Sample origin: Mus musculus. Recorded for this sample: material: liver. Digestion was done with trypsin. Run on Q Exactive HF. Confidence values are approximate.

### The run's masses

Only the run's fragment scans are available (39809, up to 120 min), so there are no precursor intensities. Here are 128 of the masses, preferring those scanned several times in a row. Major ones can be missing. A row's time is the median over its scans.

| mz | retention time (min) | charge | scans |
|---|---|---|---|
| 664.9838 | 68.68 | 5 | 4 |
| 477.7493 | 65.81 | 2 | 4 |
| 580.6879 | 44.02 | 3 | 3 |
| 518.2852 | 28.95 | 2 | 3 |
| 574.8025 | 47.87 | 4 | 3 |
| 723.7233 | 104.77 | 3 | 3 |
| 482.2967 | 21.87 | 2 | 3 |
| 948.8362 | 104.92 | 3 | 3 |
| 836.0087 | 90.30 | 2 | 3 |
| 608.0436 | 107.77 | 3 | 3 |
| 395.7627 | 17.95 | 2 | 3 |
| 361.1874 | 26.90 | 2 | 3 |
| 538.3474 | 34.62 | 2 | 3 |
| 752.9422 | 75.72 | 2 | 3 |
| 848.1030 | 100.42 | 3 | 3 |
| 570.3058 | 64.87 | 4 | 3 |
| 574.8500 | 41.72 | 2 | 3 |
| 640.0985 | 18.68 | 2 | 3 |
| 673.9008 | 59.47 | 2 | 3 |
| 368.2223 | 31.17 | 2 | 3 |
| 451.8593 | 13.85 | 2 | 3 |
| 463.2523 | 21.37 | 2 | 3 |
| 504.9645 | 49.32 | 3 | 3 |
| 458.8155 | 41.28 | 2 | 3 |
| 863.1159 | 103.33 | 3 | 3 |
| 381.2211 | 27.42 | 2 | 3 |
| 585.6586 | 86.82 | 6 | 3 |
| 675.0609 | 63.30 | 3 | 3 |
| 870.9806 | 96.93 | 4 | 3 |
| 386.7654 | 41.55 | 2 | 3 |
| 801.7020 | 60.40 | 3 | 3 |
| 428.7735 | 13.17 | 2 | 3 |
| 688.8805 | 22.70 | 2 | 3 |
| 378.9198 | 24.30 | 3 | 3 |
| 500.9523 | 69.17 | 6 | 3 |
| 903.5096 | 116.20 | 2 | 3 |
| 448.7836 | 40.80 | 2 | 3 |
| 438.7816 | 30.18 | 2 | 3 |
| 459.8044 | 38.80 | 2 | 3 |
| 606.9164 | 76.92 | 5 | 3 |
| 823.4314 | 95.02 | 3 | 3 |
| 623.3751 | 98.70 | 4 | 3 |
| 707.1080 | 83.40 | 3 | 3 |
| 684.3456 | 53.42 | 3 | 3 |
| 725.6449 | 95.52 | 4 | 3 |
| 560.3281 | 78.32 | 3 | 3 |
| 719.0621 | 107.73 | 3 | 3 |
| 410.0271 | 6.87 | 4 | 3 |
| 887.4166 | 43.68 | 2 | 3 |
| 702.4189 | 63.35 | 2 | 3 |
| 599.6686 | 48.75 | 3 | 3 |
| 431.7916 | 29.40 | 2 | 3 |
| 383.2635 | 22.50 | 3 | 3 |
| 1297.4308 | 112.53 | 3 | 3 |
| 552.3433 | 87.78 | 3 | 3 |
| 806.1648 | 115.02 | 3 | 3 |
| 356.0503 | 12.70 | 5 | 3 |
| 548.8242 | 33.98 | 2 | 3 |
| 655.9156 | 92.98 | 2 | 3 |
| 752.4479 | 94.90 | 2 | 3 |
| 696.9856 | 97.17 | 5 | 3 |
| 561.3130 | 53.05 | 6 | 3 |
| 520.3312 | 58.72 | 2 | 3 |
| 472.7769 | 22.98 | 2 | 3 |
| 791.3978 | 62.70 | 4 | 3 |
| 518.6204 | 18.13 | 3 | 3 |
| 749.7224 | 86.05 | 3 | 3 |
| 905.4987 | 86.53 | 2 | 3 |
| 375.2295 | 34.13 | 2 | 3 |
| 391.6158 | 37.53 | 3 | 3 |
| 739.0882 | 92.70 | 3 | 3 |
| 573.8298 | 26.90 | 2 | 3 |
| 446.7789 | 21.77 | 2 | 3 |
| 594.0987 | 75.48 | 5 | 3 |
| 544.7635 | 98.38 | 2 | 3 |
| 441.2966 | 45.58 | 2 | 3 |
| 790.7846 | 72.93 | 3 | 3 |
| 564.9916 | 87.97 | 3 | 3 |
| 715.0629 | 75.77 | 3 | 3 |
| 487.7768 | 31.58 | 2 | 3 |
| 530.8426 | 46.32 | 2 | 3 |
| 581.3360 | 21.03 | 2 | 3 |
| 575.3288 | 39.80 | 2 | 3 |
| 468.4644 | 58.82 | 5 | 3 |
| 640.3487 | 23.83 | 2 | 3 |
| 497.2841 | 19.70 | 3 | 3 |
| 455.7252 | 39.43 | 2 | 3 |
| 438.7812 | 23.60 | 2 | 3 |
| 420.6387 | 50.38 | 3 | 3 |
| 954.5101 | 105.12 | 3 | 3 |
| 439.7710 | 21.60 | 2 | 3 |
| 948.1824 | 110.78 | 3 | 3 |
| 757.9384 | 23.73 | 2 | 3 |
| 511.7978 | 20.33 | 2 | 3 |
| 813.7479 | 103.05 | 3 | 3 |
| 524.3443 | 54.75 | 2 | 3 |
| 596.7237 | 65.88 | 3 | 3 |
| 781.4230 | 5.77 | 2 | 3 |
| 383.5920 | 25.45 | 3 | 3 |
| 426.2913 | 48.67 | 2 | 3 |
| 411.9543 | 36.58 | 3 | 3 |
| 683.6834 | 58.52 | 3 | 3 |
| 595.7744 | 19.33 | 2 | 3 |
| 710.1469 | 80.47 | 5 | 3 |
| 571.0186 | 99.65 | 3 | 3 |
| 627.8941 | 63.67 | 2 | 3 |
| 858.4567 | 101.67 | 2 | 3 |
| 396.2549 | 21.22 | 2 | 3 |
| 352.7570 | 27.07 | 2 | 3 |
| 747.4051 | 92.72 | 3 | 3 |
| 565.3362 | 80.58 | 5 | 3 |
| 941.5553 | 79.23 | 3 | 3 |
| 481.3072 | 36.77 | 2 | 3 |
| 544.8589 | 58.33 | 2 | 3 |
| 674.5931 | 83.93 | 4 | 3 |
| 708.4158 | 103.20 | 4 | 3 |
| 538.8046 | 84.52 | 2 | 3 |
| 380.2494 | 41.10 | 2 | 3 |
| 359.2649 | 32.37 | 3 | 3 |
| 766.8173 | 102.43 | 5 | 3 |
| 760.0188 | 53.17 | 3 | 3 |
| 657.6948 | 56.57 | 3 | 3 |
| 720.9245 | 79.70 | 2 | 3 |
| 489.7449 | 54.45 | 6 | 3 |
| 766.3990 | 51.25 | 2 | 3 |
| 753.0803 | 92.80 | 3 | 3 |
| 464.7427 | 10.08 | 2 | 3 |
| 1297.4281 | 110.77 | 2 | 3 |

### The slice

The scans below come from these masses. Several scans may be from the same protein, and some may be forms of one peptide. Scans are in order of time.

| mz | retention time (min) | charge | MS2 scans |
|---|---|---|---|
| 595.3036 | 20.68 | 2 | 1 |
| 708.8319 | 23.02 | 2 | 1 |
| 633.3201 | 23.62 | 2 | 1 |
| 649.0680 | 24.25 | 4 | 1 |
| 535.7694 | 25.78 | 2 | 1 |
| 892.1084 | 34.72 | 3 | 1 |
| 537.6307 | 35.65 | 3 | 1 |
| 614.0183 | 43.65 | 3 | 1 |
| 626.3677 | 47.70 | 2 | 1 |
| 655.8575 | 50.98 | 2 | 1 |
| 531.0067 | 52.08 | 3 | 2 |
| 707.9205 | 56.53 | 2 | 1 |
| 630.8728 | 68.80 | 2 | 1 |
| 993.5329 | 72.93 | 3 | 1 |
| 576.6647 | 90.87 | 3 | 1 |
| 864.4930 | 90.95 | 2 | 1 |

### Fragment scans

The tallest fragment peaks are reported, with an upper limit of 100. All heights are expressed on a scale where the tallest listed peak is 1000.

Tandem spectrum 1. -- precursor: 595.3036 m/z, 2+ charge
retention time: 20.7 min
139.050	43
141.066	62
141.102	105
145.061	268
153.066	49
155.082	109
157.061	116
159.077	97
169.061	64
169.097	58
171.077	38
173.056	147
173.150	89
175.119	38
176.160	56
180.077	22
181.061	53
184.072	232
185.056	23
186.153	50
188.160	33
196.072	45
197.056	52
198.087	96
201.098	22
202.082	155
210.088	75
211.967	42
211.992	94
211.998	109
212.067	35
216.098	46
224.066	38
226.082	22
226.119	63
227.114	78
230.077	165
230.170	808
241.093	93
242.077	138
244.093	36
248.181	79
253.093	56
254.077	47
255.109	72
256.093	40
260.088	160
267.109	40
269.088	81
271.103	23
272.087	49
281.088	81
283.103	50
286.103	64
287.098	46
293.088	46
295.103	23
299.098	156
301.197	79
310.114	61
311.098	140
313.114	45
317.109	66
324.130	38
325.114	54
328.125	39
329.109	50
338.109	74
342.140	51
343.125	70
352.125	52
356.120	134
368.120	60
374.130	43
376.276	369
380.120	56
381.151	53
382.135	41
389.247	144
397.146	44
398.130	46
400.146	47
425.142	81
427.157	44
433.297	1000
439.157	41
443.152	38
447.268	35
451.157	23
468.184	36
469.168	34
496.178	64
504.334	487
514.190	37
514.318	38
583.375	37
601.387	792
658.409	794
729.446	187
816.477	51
Candidates, best first:
1) SGDGGSAGPAGK[TMT6plex] (very high, 99%)
Protein: Protein CDV3 (Cdv3, Q4VAA2)
Peak annotations: {"376.276": "y1", "433.297": "y2", "504.334": "y3", "601.387": "y4", "658.409": "y5", "729.446": "y6", "816.477": "y7", "145.061": "b2", "260.088": "b3", "317.109": "b4", "374.130": "b5", "583.375": "y4-H2O", "242.077": "b3-H2O", "299.098": "b4-H2O", "356.120": "b5-H2O", "443.152": "b6-H2O", "514.190": "b7-H2O", "141.066": "int. SA-H2O", "141.102": "int. PA-CO", "155.082": "int. GP", "159.077": "int. SA", "169.097": "int. PA", "173.056": "int. GD", "184.072": "int. GGS-H2O", "198.087": "int. GSA-H2O", "202.082": "int. GGS", "216.098": "int. GSA", "226.119": "int. AGP", "230.077": "int. GDG", "287.098": "int. GDGG", "230.170": "intact tag"}

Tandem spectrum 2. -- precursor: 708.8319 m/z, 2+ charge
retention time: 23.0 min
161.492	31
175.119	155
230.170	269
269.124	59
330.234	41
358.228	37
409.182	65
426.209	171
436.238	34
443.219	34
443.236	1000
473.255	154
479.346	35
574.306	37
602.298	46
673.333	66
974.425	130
Candidates, best first:
1) [TMT6plex]-QDEAEGDPGNR (very high, 99%)
Protein: Golgi integral membrane protein 4 (Golim4, Q8BXA1)
Peak annotations: {"175.119": "y1", "443.236": "y4", "358.228": "b1", "473.255": "b2", "602.298": "b3", "673.333": "b4", "974.425": "b7", "426.209": "y4-NH3", "330.234": "a1", "574.306": "a3", "269.124": "int. PGN", "230.170": "intact tag"}

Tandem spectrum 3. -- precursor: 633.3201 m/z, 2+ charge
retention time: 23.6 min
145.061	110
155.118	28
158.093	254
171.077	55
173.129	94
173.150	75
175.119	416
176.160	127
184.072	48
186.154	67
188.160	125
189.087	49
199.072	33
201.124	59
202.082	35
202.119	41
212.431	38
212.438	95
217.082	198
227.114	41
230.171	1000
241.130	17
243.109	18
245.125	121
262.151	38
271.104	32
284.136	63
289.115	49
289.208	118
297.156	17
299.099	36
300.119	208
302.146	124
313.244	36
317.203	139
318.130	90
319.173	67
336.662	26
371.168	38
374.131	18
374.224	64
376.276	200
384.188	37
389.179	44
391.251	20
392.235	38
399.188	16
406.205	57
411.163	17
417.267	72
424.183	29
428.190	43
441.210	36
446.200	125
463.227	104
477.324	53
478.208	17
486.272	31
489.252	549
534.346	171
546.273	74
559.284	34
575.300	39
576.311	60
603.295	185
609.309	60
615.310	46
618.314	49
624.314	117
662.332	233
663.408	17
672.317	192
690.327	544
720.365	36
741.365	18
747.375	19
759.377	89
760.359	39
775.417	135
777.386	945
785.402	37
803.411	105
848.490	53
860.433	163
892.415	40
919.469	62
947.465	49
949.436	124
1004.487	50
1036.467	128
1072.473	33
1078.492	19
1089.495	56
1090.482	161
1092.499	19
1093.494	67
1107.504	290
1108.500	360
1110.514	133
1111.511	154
Candidates, best first:
1) [TMT6plex]-SGDGGSLGSGSR (very high, 99%)
Protein: Protein CDV3 (Cdv3, Q4VAA2)
Peak annotations: {"175.119": "y1", "262.151": "y2", "319.173": "y3", "406.205": "y4", "463.227": "y5", "576.311": "y6", "720.365": "y8", "777.386": "y9", "892.415": "y10", "949.436": "y11", "317.203": "b1", "374.224": "b2", "489.252": "b3", "546.273": "b4", "603.295": "b5", "690.327": "b6", "803.411": "b7", "860.433": "b8", "947.465": "b9", "1004.487": "b10", "158.093": "y1-NH3", "245.125": "y2-NH3", "302.146": "y3-NH3", "389.179": "y4-NH3", "446.200": "y5-NH3", "559.284": "y6-NH3", "759.377": "y9-H2O", "760.359": "y9-NH3", "672.317": "b6-H2O", "785.402": "b7-H2O", "289.208": "a1", "575.300": "a5", "662.332": "a6", "775.417": "a7", "919.469": "a9", "624.314": "prec-H2O 2+", "145.061": "int. GS", "173.129": "int. SL-CO", "184.072": "int. GGS-H2O", "201.124": "int. SL", "202.082": "int. GGS", "289.115": "int. GSGS", "230.171": "intact tag"}

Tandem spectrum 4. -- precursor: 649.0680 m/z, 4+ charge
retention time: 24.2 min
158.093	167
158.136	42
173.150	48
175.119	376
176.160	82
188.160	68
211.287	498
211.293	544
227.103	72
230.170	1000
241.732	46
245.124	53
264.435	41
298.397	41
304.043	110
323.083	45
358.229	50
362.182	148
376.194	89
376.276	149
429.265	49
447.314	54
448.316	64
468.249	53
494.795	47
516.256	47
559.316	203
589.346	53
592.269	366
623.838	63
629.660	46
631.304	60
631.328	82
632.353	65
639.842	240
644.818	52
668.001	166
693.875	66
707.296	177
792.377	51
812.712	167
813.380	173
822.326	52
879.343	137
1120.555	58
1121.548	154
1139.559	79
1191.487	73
Candidates, best first:
1) [TMT6plex]-QASDK[TMT6plex]EERPSQGDDSENSR (very high, 99%)
Protein: Afadin (Afdn, Q9QZQ1)
Peak annotations: {"175.119": "y1", "376.194": "y3", "592.269": "y5", "707.296": "y6", "822.326": "y7", "879.343": "y8", "1191.487": "y11", "358.229": "b1", "429.265": "b2", "631.328": "b4", "494.795": "b5 2+", "559.316": "b6 2+", "623.838": "b7 2+", "629.660": "b13 3+", "668.001": "b14 3+", "158.093": "y1-NH3", "245.124": "y2-NH3", "230.170": "intact tag"}

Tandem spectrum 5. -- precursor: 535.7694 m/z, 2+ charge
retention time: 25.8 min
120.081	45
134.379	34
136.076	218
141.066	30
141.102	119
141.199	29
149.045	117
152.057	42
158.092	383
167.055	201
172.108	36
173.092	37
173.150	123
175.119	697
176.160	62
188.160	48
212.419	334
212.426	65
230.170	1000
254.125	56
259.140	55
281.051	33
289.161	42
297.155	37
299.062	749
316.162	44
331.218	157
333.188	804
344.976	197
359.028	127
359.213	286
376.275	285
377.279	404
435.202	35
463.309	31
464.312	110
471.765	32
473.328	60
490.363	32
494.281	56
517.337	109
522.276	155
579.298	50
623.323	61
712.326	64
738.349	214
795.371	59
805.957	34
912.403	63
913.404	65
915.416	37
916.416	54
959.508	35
Candidates, best first:
1) [TMT6plex]-EYTDGTR (very high, 98%)
Protein: Microtubule-associated tumor suppressor 1 homolog (Mtus1, Q5HZI1)
Peak annotations: {"175.119": "y1", "333.188": "y3", "712.326": "y6", "359.213": "b1", "522.276": "b2", "623.323": "b3", "738.349": "b4", "795.371": "b5", "158.092": "y1-NH3", "259.140": "y2-NH3", "316.162": "y3-NH3", "331.218": "a1", "494.281": "a2", "136.076": "immonium Y", "230.170": "intact tag"}

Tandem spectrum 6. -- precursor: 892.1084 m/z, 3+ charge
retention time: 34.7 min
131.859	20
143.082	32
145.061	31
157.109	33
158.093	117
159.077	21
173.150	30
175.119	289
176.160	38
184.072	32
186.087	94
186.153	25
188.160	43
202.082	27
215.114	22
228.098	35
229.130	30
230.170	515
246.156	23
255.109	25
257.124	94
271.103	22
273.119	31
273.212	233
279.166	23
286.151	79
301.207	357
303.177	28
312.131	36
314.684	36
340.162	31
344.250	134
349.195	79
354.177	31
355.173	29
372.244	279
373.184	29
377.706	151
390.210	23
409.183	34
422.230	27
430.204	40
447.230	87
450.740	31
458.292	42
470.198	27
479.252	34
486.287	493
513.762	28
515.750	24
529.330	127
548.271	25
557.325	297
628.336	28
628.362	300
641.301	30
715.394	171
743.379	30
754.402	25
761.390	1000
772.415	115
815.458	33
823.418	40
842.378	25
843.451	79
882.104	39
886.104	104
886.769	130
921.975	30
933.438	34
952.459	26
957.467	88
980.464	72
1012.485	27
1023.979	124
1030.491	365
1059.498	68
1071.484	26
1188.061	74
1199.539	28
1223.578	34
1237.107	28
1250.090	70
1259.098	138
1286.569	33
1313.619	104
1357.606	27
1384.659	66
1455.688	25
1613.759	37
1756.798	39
Candidates, best first:
1) [TMT6plex]-AANAASGAGGSSAAAGSRPGDGGSLGSGAR (very high, 99%)
Protein: Protein CDV3 (Cdv3, Q4VAA2)
Peak annotations: {"175.119": "y1", "246.156": "y2", "303.177": "y3", "390.210": "y4", "447.230": "y5", "761.390": "y9", "933.438": "y11", "1030.491": "y12", "515.750": "y12 2+", "980.464": "y24 2+", "1023.979": "y25 2+", "1059.498": "y26 2+", "301.207": "b1", "372.244": "b2", "486.287": "b3", "557.325": "b4", "628.362": "b5", "715.394": "b6", "772.415": "b7", "843.451": "b8", "957.467": "b21 2+", "157.109": "y1-H2O", "158.093": "y1-NH3", "229.130": "y2-NH3", "286.151": "y3-NH3", "373.184": "y4-NH3", "430.204": "y5-NH3", "215.114": "y5-H2O 2+", "743.379": "y9-H2O", "1012.485": "y12-H2O", "1313.619": "y15-NH3", "1455.688": "y17-NH3", "1613.759": "y19-NH3", "754.402": "b7-H2O", "1384.659": "b16-NH3", "273.212": "a1", "344.250": "a2", "458.292": "a3", "529.330": "a4", "815.458": "a8", "886.104": "prec-H2O 3+", "143.082": "int. AA", "145.061": "int. SG", "159.077": "int. AS", "184.072": "int. GGS-H2O", "186.087": "int. AN", "202.082": "int. GGS", "257.124": "int. ANA", "273.119": "int. SGAG", "230.170": "intact tag"}

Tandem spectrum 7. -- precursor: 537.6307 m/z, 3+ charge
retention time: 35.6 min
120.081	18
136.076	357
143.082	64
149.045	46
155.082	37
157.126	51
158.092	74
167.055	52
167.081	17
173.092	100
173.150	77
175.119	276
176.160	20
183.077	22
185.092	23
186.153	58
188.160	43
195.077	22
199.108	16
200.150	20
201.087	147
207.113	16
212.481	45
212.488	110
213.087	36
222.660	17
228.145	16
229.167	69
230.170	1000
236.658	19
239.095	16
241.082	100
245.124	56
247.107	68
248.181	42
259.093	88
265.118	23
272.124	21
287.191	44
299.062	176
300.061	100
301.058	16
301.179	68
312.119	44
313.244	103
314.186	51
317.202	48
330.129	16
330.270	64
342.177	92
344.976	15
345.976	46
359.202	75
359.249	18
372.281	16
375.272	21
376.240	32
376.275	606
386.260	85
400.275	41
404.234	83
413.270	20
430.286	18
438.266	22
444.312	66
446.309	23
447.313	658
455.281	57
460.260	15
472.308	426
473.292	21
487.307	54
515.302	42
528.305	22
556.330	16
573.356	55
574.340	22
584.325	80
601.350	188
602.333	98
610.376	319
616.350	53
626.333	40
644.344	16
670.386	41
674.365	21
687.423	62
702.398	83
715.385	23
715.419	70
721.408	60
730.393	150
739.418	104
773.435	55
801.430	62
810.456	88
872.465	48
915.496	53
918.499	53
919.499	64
Candidates, best first:
1) NK[TMT6plex]EEAAEYAK[TMT6plex] (very high, 99%)
Protein: Small ribosomal subunit protein eS6 (Rps6, P62754)
Peak annotations: {"376.275": "y1", "447.313": "y2", "610.376": "y3", "739.418": "y4", "810.456": "y5", "472.308": "b2", "236.658": "b2 2+", "601.350": "b3", "301.179": "b3 2+", "730.393": "b4", "801.430": "b5", "872.465": "b6", "359.249": "y1-NH3", "430.286": "y2-NH3", "721.408": "y4-H2O", "455.281": "b2-NH3", "228.145": "b2-NH3 2+", "584.325": "b3-NH3", "444.312": "a2", "573.356": "a3", "702.398": "a4", "773.435": "a5", "143.082": "int. AA", "173.092": "int. EA-CO", "183.077": "int. EA-H2O", "201.087": "int. EA", "241.082": "int. EE-H2O", "259.093": "int. EE", "272.124": "int. EAA", "312.119": "int. EEA-H2O", "330.129": "int. EEA", "487.307": "int. K[TMT6plex]E", "616.350": "int. K[TMT6plex]EE", "136.076": "immonium Y", "230.170": "intact tag"}

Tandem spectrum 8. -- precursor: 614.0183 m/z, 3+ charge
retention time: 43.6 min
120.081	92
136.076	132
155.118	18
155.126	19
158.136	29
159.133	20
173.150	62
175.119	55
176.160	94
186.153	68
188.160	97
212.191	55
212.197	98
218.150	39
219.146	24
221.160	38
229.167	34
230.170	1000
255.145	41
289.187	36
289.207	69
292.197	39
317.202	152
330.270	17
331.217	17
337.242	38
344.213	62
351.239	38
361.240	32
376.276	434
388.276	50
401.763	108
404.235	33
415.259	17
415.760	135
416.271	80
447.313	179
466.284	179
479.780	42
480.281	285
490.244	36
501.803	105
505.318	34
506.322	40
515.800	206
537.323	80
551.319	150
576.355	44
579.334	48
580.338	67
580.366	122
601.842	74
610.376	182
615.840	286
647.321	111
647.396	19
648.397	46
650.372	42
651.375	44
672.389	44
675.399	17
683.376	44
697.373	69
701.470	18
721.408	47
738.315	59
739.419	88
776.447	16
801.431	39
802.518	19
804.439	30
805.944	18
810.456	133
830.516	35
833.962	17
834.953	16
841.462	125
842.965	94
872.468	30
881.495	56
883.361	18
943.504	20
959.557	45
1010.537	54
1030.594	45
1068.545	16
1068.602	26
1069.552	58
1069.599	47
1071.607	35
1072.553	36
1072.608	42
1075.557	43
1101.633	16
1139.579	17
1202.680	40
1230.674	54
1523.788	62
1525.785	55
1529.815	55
Relative to scan 7, this peptide measures about 229.16 Da heavier. Shared peaks include that scan's y1, y2, y3, y4 and y5. Moved by the same mass, divided by the ion's charge: that scan's b2 to 701.470, b2 2+ to 351.239, b3 to 830.516, b3 2+ to 415.760, b4 to 959.557.
Candidates, best first:
1) [TMT6plex]-NK[TMT6plex]EEAAEYAK[TMT6plex] (very high, 99%)
Protein: Small ribosomal subunit protein eS6 (Rps6, P62754)
Peak annotations: {"376.276": "y1", "447.313": "y2", "610.376": "y3", "739.419": "y4", "810.456": "y5", "881.495": "y6", "1010.537": "y7", "1139.579": "y8", "344.213": "b1", "701.470": "b2", "351.239": "b2 2+", "830.516": "b3", "415.760": "b3 2+", "959.557": "b4", "480.281": "b4 2+", "1030.594": "b5", "515.800": "b5 2+", "1101.633": "b6", "551.319": "b6 2+", "1230.674": "b7", "615.840": "b7 2+", "697.373": "b8 2+", "721.408": "y4-H2O", "802.518": "a3", "1202.680": "a7", "136.076": "immonium Y", "230.170": "intact tag"}

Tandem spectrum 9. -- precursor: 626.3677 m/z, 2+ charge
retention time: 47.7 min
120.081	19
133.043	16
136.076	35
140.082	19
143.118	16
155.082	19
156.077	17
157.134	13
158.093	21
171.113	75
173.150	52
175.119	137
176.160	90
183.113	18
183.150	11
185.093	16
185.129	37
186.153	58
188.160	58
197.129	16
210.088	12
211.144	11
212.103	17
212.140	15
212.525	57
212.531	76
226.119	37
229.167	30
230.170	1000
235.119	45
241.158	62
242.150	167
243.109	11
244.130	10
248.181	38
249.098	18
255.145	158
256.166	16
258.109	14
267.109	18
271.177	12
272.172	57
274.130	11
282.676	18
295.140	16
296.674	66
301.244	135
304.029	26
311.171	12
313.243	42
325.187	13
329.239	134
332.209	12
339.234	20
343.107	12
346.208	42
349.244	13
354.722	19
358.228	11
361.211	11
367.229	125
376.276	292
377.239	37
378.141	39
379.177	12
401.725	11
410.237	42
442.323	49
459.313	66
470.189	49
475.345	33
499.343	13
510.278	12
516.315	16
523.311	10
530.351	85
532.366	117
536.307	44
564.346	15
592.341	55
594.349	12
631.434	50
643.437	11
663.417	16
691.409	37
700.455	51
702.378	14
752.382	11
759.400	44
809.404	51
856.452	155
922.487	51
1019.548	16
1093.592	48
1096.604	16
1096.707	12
Candidates, best first:
1) [TMT6plex]-VLGSEC[Carbamidomethyl]K[TMT6plex] isolated at M+1 (high, 90%)
Protein: Microtubule-associated tumor suppressor 1 homolog (Mtus1, Q5HZI1)
Peak annotations: {"376.276": "y1", "536.307": "y2", "752.382": "y4", "809.404": "y5", "922.487": "y6", "329.239": "b1", "442.323": "b2", "499.343": "b3", "301.244": "a1", "133.043": "immonium C(cam)", "230.170": "intact tag"}

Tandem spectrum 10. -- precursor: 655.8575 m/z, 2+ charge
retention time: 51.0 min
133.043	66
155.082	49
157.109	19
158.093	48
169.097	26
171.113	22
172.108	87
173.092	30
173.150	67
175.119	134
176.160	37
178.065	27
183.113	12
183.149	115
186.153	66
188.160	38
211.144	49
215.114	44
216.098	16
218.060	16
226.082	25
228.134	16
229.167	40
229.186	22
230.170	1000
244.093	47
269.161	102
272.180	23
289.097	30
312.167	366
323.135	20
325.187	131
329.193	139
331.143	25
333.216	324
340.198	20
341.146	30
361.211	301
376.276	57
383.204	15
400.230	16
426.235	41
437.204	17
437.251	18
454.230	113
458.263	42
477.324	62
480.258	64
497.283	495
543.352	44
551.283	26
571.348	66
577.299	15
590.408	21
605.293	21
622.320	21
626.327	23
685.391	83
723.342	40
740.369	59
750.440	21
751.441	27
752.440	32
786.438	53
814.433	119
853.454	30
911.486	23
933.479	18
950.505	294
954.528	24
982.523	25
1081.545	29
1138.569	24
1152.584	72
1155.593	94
Candidates, best first:
1) [TMT6plex]-MPINEPAPGR (very high, 99%)
Protein: 4-hydroxyphenylpyruvate dioxygenase (Hpd, P49429)
Peak annotations: {"175.119": "y1", "329.193": "y3", "400.230": "y4", "497.283": "y5", "626.327": "y6", "740.369": "y7", "853.454": "y8", "950.505": "y9", "361.211": "b1", "458.263": "b2", "571.348": "b3", "685.391": "b4", "814.433": "b5", "911.486": "b6", "982.523": "b7", "157.109": "y1-H2O", "158.093": "y1-NH3", "215.114": "y2-NH3", "312.167": "y3-NH3", "383.204": "y4-NH3", "480.258": "y5-NH3", "723.342": "y7-NH3", "933.479": "y9-NH3", "333.216": "a1", "543.352": "a3", "786.438": "a5", "954.528": "a7", "155.082": "int. PG", "169.097": "int. PA", "183.149": "int. PI-CO", "211.144": "int. PI", "216.098": "int. NE-CO", "226.082": "int. NE-H2O", "228.134": "int. IN", "244.093": "int. NE", "323.135": "int. NEP-H2O", "325.187": "int. PIN", "341.146": "int. NEP", "454.230": "int. PINE", "551.283": "int. PINEP", "622.320": "int. PINEPA", "230.170": "intact tag"}

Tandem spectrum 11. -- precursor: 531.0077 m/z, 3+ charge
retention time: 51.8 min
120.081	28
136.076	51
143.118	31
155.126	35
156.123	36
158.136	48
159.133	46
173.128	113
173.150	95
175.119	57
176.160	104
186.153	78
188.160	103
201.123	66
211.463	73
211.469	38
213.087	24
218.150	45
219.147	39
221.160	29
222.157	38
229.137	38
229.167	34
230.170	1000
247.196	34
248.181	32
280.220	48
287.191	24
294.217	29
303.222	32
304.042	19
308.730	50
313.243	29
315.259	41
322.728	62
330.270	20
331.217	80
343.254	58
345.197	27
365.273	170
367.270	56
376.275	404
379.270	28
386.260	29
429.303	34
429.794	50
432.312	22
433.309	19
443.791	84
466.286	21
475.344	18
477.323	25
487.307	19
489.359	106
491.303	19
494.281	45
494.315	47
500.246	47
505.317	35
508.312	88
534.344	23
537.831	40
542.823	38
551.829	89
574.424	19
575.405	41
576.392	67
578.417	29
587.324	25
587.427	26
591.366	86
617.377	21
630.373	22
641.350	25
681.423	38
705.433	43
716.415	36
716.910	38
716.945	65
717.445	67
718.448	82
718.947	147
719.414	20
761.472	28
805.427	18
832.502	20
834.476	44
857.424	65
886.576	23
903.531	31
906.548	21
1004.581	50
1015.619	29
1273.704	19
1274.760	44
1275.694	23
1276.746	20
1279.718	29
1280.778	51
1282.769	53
Candidates, best first:
1) [TMT6plex]-K[TMT6plex]GIEESLK[TMT6plex] (very high, 99%)
Protein: Hydroxyacyl-coenzyme A dehydrogenase, mitochondrial (Hadh, Q61425)
Peak annotations: {"376.275": "y1", "489.359": "y2", "576.392": "y3", "705.433": "y4", "834.476": "y5", "1004.581": "y7", "587.427": "b1", "294.217": "b1 2+", "322.728": "b2 2+", "379.270": "b3 2+", "886.576": "b4", "443.791": "b4 2+", "1015.619": "b5", "508.312": "b5 2+", "551.829": "b6 2+", "494.281": "y7-NH3 2+", "542.823": "b6-H2O 2+", "230.170": "intact tag"}

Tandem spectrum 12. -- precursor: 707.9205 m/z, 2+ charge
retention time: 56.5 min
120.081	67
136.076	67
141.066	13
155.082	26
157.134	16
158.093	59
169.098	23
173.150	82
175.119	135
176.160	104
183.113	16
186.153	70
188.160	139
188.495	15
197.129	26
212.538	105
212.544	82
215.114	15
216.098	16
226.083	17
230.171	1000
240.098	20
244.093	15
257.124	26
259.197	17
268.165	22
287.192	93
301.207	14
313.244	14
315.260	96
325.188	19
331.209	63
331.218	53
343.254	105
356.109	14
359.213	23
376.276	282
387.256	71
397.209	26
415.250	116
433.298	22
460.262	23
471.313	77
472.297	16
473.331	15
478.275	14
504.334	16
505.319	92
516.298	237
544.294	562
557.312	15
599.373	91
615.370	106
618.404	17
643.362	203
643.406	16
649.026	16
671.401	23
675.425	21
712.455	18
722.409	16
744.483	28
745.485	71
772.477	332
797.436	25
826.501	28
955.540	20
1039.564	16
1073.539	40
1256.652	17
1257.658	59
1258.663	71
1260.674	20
Candidates, best first:
1) [TMT6plex]-GQEVPGLEK[TMT6plex] (very high, 99%)
Protein: Peroxisomal biogenesis factor 39 (Pex39, Q9D727)
Peak annotations: {"376.276": "y1", "505.319": "y2", "618.404": "y3", "675.425": "y4", "772.477": "y5", "287.192": "b1", "415.250": "b2", "544.294": "b3", "643.362": "b4", "797.436": "b6", "1039.564": "b8", "722.409": "b5-H2O", "259.197": "a1", "387.256": "a2", "516.298": "a3", "615.370": "a4", "268.165": "int. PGL", "397.209": "int. PGLE", "230.171": "intact tag"}

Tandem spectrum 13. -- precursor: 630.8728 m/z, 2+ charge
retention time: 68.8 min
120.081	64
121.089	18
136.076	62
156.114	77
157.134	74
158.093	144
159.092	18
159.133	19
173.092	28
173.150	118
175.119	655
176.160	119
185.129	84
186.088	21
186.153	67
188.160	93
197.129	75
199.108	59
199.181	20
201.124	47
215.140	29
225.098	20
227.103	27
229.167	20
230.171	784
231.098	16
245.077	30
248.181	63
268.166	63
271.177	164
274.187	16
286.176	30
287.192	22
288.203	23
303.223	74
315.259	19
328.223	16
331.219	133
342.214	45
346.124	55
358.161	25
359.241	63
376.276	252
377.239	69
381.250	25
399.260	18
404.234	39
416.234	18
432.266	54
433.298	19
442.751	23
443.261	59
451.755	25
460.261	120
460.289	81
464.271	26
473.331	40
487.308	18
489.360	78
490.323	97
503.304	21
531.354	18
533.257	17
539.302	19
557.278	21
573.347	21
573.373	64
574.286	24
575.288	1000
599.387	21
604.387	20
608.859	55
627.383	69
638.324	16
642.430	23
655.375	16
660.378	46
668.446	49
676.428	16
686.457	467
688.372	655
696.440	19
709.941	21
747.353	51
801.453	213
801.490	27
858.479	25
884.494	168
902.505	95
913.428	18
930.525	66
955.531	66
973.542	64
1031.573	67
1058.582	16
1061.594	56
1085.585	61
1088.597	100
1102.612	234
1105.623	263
Candidates, best first:
1) [TMT6plex]-TEDIITAIR (very high, 99%)
Protein: 4-hydroxyphenylpyruvate dioxygenase (Hpd, P49429)
Peak annotations: {"175.119": "y1", "288.203": "y2", "359.241": "y3", "460.289": "y4", "573.373": "y5", "287.192": "y5 2+", "686.457": "y6", "801.490": "y7", "930.525": "y8", "331.219": "b1", "460.261": "b2", "575.288": "b3", "688.372": "b4", "801.453": "b5", "902.505": "b6", "973.542": "b7", "158.093": "y1-NH3", "271.177": "y2-NH3", "342.214": "y3-NH3", "443.261": "y4-NH3", "668.446": "y6-H2O", "557.278": "b3-H2O", "884.494": "b6-H2O", "955.531": "b7-H2O", "303.223": "a1", "432.266": "a2", "660.378": "a4", "157.134": "int. AI-CO", "173.092": "int. TA", "185.129": "int. AI", "197.129": "int. IT-H2O", "215.140": "int. IT", "245.077": "int. ED", "268.166": "int. ITA-H2O", "286.176": "int. ITA", "328.223": "int. IIT", "358.161": "int. EDI", "399.260": "int. IITA", "230.171": "intact tag"}

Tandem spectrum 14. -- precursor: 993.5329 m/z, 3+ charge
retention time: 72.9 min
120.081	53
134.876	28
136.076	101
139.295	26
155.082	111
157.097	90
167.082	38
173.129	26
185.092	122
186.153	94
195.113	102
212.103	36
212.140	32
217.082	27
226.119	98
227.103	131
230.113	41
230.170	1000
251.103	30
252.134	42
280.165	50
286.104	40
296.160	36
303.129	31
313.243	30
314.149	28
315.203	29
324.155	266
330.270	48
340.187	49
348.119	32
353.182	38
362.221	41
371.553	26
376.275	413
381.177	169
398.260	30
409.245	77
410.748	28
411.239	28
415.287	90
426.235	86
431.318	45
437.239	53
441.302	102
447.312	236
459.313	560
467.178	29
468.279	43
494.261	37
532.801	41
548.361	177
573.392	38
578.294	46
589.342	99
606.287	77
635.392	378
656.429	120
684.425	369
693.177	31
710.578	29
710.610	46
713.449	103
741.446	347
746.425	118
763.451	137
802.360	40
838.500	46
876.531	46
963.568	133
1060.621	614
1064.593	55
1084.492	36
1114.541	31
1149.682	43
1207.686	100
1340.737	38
Candidates, best first:
1) K[TMT6plex]TPQGPPEIYSDTQFPSLQSTAK[TMT6plex] (very high, 98%)
Protein: Protein CDV3 (Cdv3, Q4VAA2)
Peak annotations: {"376.275": "y1", "447.312": "y2", "548.361": "y3", "635.392": "y4", "763.451": "y5", "876.531": "y6", "963.568": "y7", "1060.621": "y8", "1207.686": "y9", "459.313": "b2", "684.425": "b4", "741.446": "b5", "838.500": "b6", "468.279": "b7 2+", "1064.593": "b8", "532.801": "b8 2+", "589.342": "b9 2+", "1340.737": "b10", "746.425": "y5-NH3", "441.302": "b2-H2O", "362.221": "b5-H2O 2+", "410.748": "b6-H2O 2+", "411.239": "b6-NH3 2+", "330.270": "a1", "431.318": "a2", "656.429": "a4", "713.449": "a5", "155.082": "int. GP", "157.097": "int. PS-CO", "167.082": "int. PS-H2O", "185.092": "int. PS", "195.113": "int. PP", "212.103": "int. TQ-H2O", "217.082": "int. DT", "226.119": "int. PQ", "227.103": "int. PE", "230.113": "int. TQ", "251.103": "int. YS", "252.134": "int. GPP", "324.155": "int. PPE", "340.187": "int. PEI", "381.177": "int. GPPE", "426.235": "int. PSLQ", "437.239": "int. PPEI", "467.178": "int. YSDT", "606.287": "int. PQGPPE", "120.081": "immonium F", "136.076": "immonium Y", "230.170": "intact tag"}

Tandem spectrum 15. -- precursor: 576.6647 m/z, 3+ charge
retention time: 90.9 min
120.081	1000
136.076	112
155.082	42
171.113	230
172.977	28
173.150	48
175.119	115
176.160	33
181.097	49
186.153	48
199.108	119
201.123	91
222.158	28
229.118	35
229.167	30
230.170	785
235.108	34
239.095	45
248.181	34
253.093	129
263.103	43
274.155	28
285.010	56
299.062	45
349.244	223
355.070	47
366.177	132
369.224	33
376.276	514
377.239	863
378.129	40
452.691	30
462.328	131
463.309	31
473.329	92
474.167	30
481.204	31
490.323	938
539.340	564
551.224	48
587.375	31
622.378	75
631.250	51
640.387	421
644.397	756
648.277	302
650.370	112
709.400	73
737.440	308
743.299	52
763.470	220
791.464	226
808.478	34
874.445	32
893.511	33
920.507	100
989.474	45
Candidates, best first:
1) [TMT6plex]-FLPGFEAPTYK[TMT6plex] (very high, 99%)
Protein: 4-hydroxyphenylpyruvate dioxygenase (Hpd, P49429)
Peak annotations: {"376.276": "y1", "539.340": "y2", "640.387": "y3", "737.440": "y4", "369.224": "y4 2+", "808.478": "y5", "377.239": "b1", "490.323": "b2", "587.375": "b3", "644.397": "b4", "791.464": "b5", "920.507": "b6", "622.378": "y3-H2O", "349.244": "a1", "462.328": "a2", "763.470": "a5", "155.082": "int. PG", "171.113": "int. PT-CO", "181.097": "int. PT-H2O", "199.108": "int. PT", "120.081": "immonium F", "136.076": "immonium Y", "230.170": "intact tag"}

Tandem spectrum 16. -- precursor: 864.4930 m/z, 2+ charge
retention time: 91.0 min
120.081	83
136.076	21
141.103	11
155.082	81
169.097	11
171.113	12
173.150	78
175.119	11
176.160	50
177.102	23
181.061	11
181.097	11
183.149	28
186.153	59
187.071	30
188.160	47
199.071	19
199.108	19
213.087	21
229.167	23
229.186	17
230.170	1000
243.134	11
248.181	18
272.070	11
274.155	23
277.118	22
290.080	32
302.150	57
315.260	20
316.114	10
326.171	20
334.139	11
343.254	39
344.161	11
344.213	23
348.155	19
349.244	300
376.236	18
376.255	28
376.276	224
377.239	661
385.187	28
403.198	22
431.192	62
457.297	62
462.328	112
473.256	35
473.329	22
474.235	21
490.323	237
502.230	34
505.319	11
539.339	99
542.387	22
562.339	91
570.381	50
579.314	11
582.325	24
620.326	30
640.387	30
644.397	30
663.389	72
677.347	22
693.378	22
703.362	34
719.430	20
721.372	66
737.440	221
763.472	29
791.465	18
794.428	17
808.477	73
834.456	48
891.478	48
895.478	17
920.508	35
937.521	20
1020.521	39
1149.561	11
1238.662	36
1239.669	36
The same neutral mass as scan 15, in a different charge state and at about the same time. Shared peaks include scan 15's b4, b5, b6, y1, y2, y3, y4 and y5.
Candidates, best first:
1) [TMT6plex]-FLPGFEAPTYK[TMT6plex] (very high, 99%)
Protein: 4-hydroxyphenylpyruvate dioxygenase (Hpd, P49429)
Peak annotations: {"376.276": "y1", "539.339": "y2", "640.387": "y3", "737.440": "y4", "808.477": "y5", "937.521": "y6", "1238.662": "y9", "377.239": "b1", "490.323": "b2", "644.397": "b4", "791.465": "b5", "920.508": "b6", "719.430": "y4-H2O", "349.244": "a1", "462.328": "a2", "763.472": "a5", "141.103": "int. AP-CO", "155.082": "int. PG", "169.097": "int. AP", "171.113": "int. PT-CO", "181.097": "int. PT-H2O", "199.108": "int. PT", "277.118": "int. FE", "302.150": "int. PGF", "334.139": "int. GFE", "348.155": "int. FEA", "431.192": "int. PGFE", "502.230": "int. PGFEA", "120.081": "immonium F", "136.076": "immonium Y", "230.170": "intact tag", "1239.669": "y9 M+1"}
Another precursor seems to contribute: [TMT6plex]-NEFTLGEEC[Carbamidomethyl]ELETM[Oxidation]TGEK[TMT6plex]/3 at m/z 864.41, with b2 473.256, y2 505.319, y3 562.339, b3 620.326, y4 663.389, b4 721.372, b5 834.456, b6 891.478, b7 1020.521, b8 1149.561

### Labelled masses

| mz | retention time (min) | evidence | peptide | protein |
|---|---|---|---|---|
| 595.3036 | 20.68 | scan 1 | SGDGGSAGPAGK[TMT6plex] | Cdv3 |
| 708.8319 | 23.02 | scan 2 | [TMT6plex]-QDEAEGDPGNR | Golim4 |
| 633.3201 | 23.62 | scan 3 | [TMT6plex]-SGDGGSLGSGSR | Cdv3 |
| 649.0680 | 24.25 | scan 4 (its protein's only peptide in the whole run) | [TMT6plex]-QASDK[TMT6plex]EERPSQGDDSENSR | Afdn (rests on one peptide) |
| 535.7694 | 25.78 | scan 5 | [TMT6plex]-EYTDGTR | Mtus1 |
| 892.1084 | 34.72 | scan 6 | [TMT6plex]-AANAASGAGGSSAAAGSRPGDGGSLGSGAR | Cdv3 |
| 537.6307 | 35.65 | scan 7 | NK[TMT6plex]EEAAEYAK[TMT6plex] | Rps6 |
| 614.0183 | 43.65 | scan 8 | [TMT6plex]-NK[TMT6plex]EEAAEYAK[TMT6plex] | Rps6 |
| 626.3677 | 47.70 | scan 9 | [TMT6plex]-VLGSEC[Carbamidomethyl]K[TMT6plex] isolated at M+1 | Mtus1 |
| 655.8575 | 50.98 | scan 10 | [TMT6plex]-MPINEPAPGR | Hpd |
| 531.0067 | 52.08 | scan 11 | [TMT6plex]-K[TMT6plex]GIEESLK[TMT6plex] | Hadh |
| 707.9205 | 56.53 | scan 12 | [TMT6plex]-GQEVPGLEK[TMT6plex] | Pex39 |
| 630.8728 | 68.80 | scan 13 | [TMT6plex]-TEDIITAIR | Hpd |
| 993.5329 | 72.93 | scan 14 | K[TMT6plex]TPQGPPEIYSDTQFPSLQSTAK[TMT6plex] | Cdv3 |
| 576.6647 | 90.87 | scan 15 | [TMT6plex]-FLPGFEAPTYK[TMT6plex] | Hpd |
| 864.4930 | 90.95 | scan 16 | [TMT6plex]-FLPGFEAPTYK[TMT6plex] | Hpd |

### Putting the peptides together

- Scans 1, 3, 6 and 14: 4 peptides of Protein CDV3 (Cdv3, Q4VAA2). These scans cover residues 28-69, 90-101 and 204-226 of its 281 residues.
- Scans 5 and 9: 2 peptides of Microtubule-associated tumor suppressor 1 homolog (Mtus1, Q5HZI1). These scans cover residues 268-274 and 358-364 of its 1210 residues.
- Scans 10, 13, 15 and 16: 3 peptides of 4-hydroxyphenylpyruvate dioxygenase (Hpd, P49429). These scans cover residues 156-166, 238-247 and 271-279 of its 393 residues.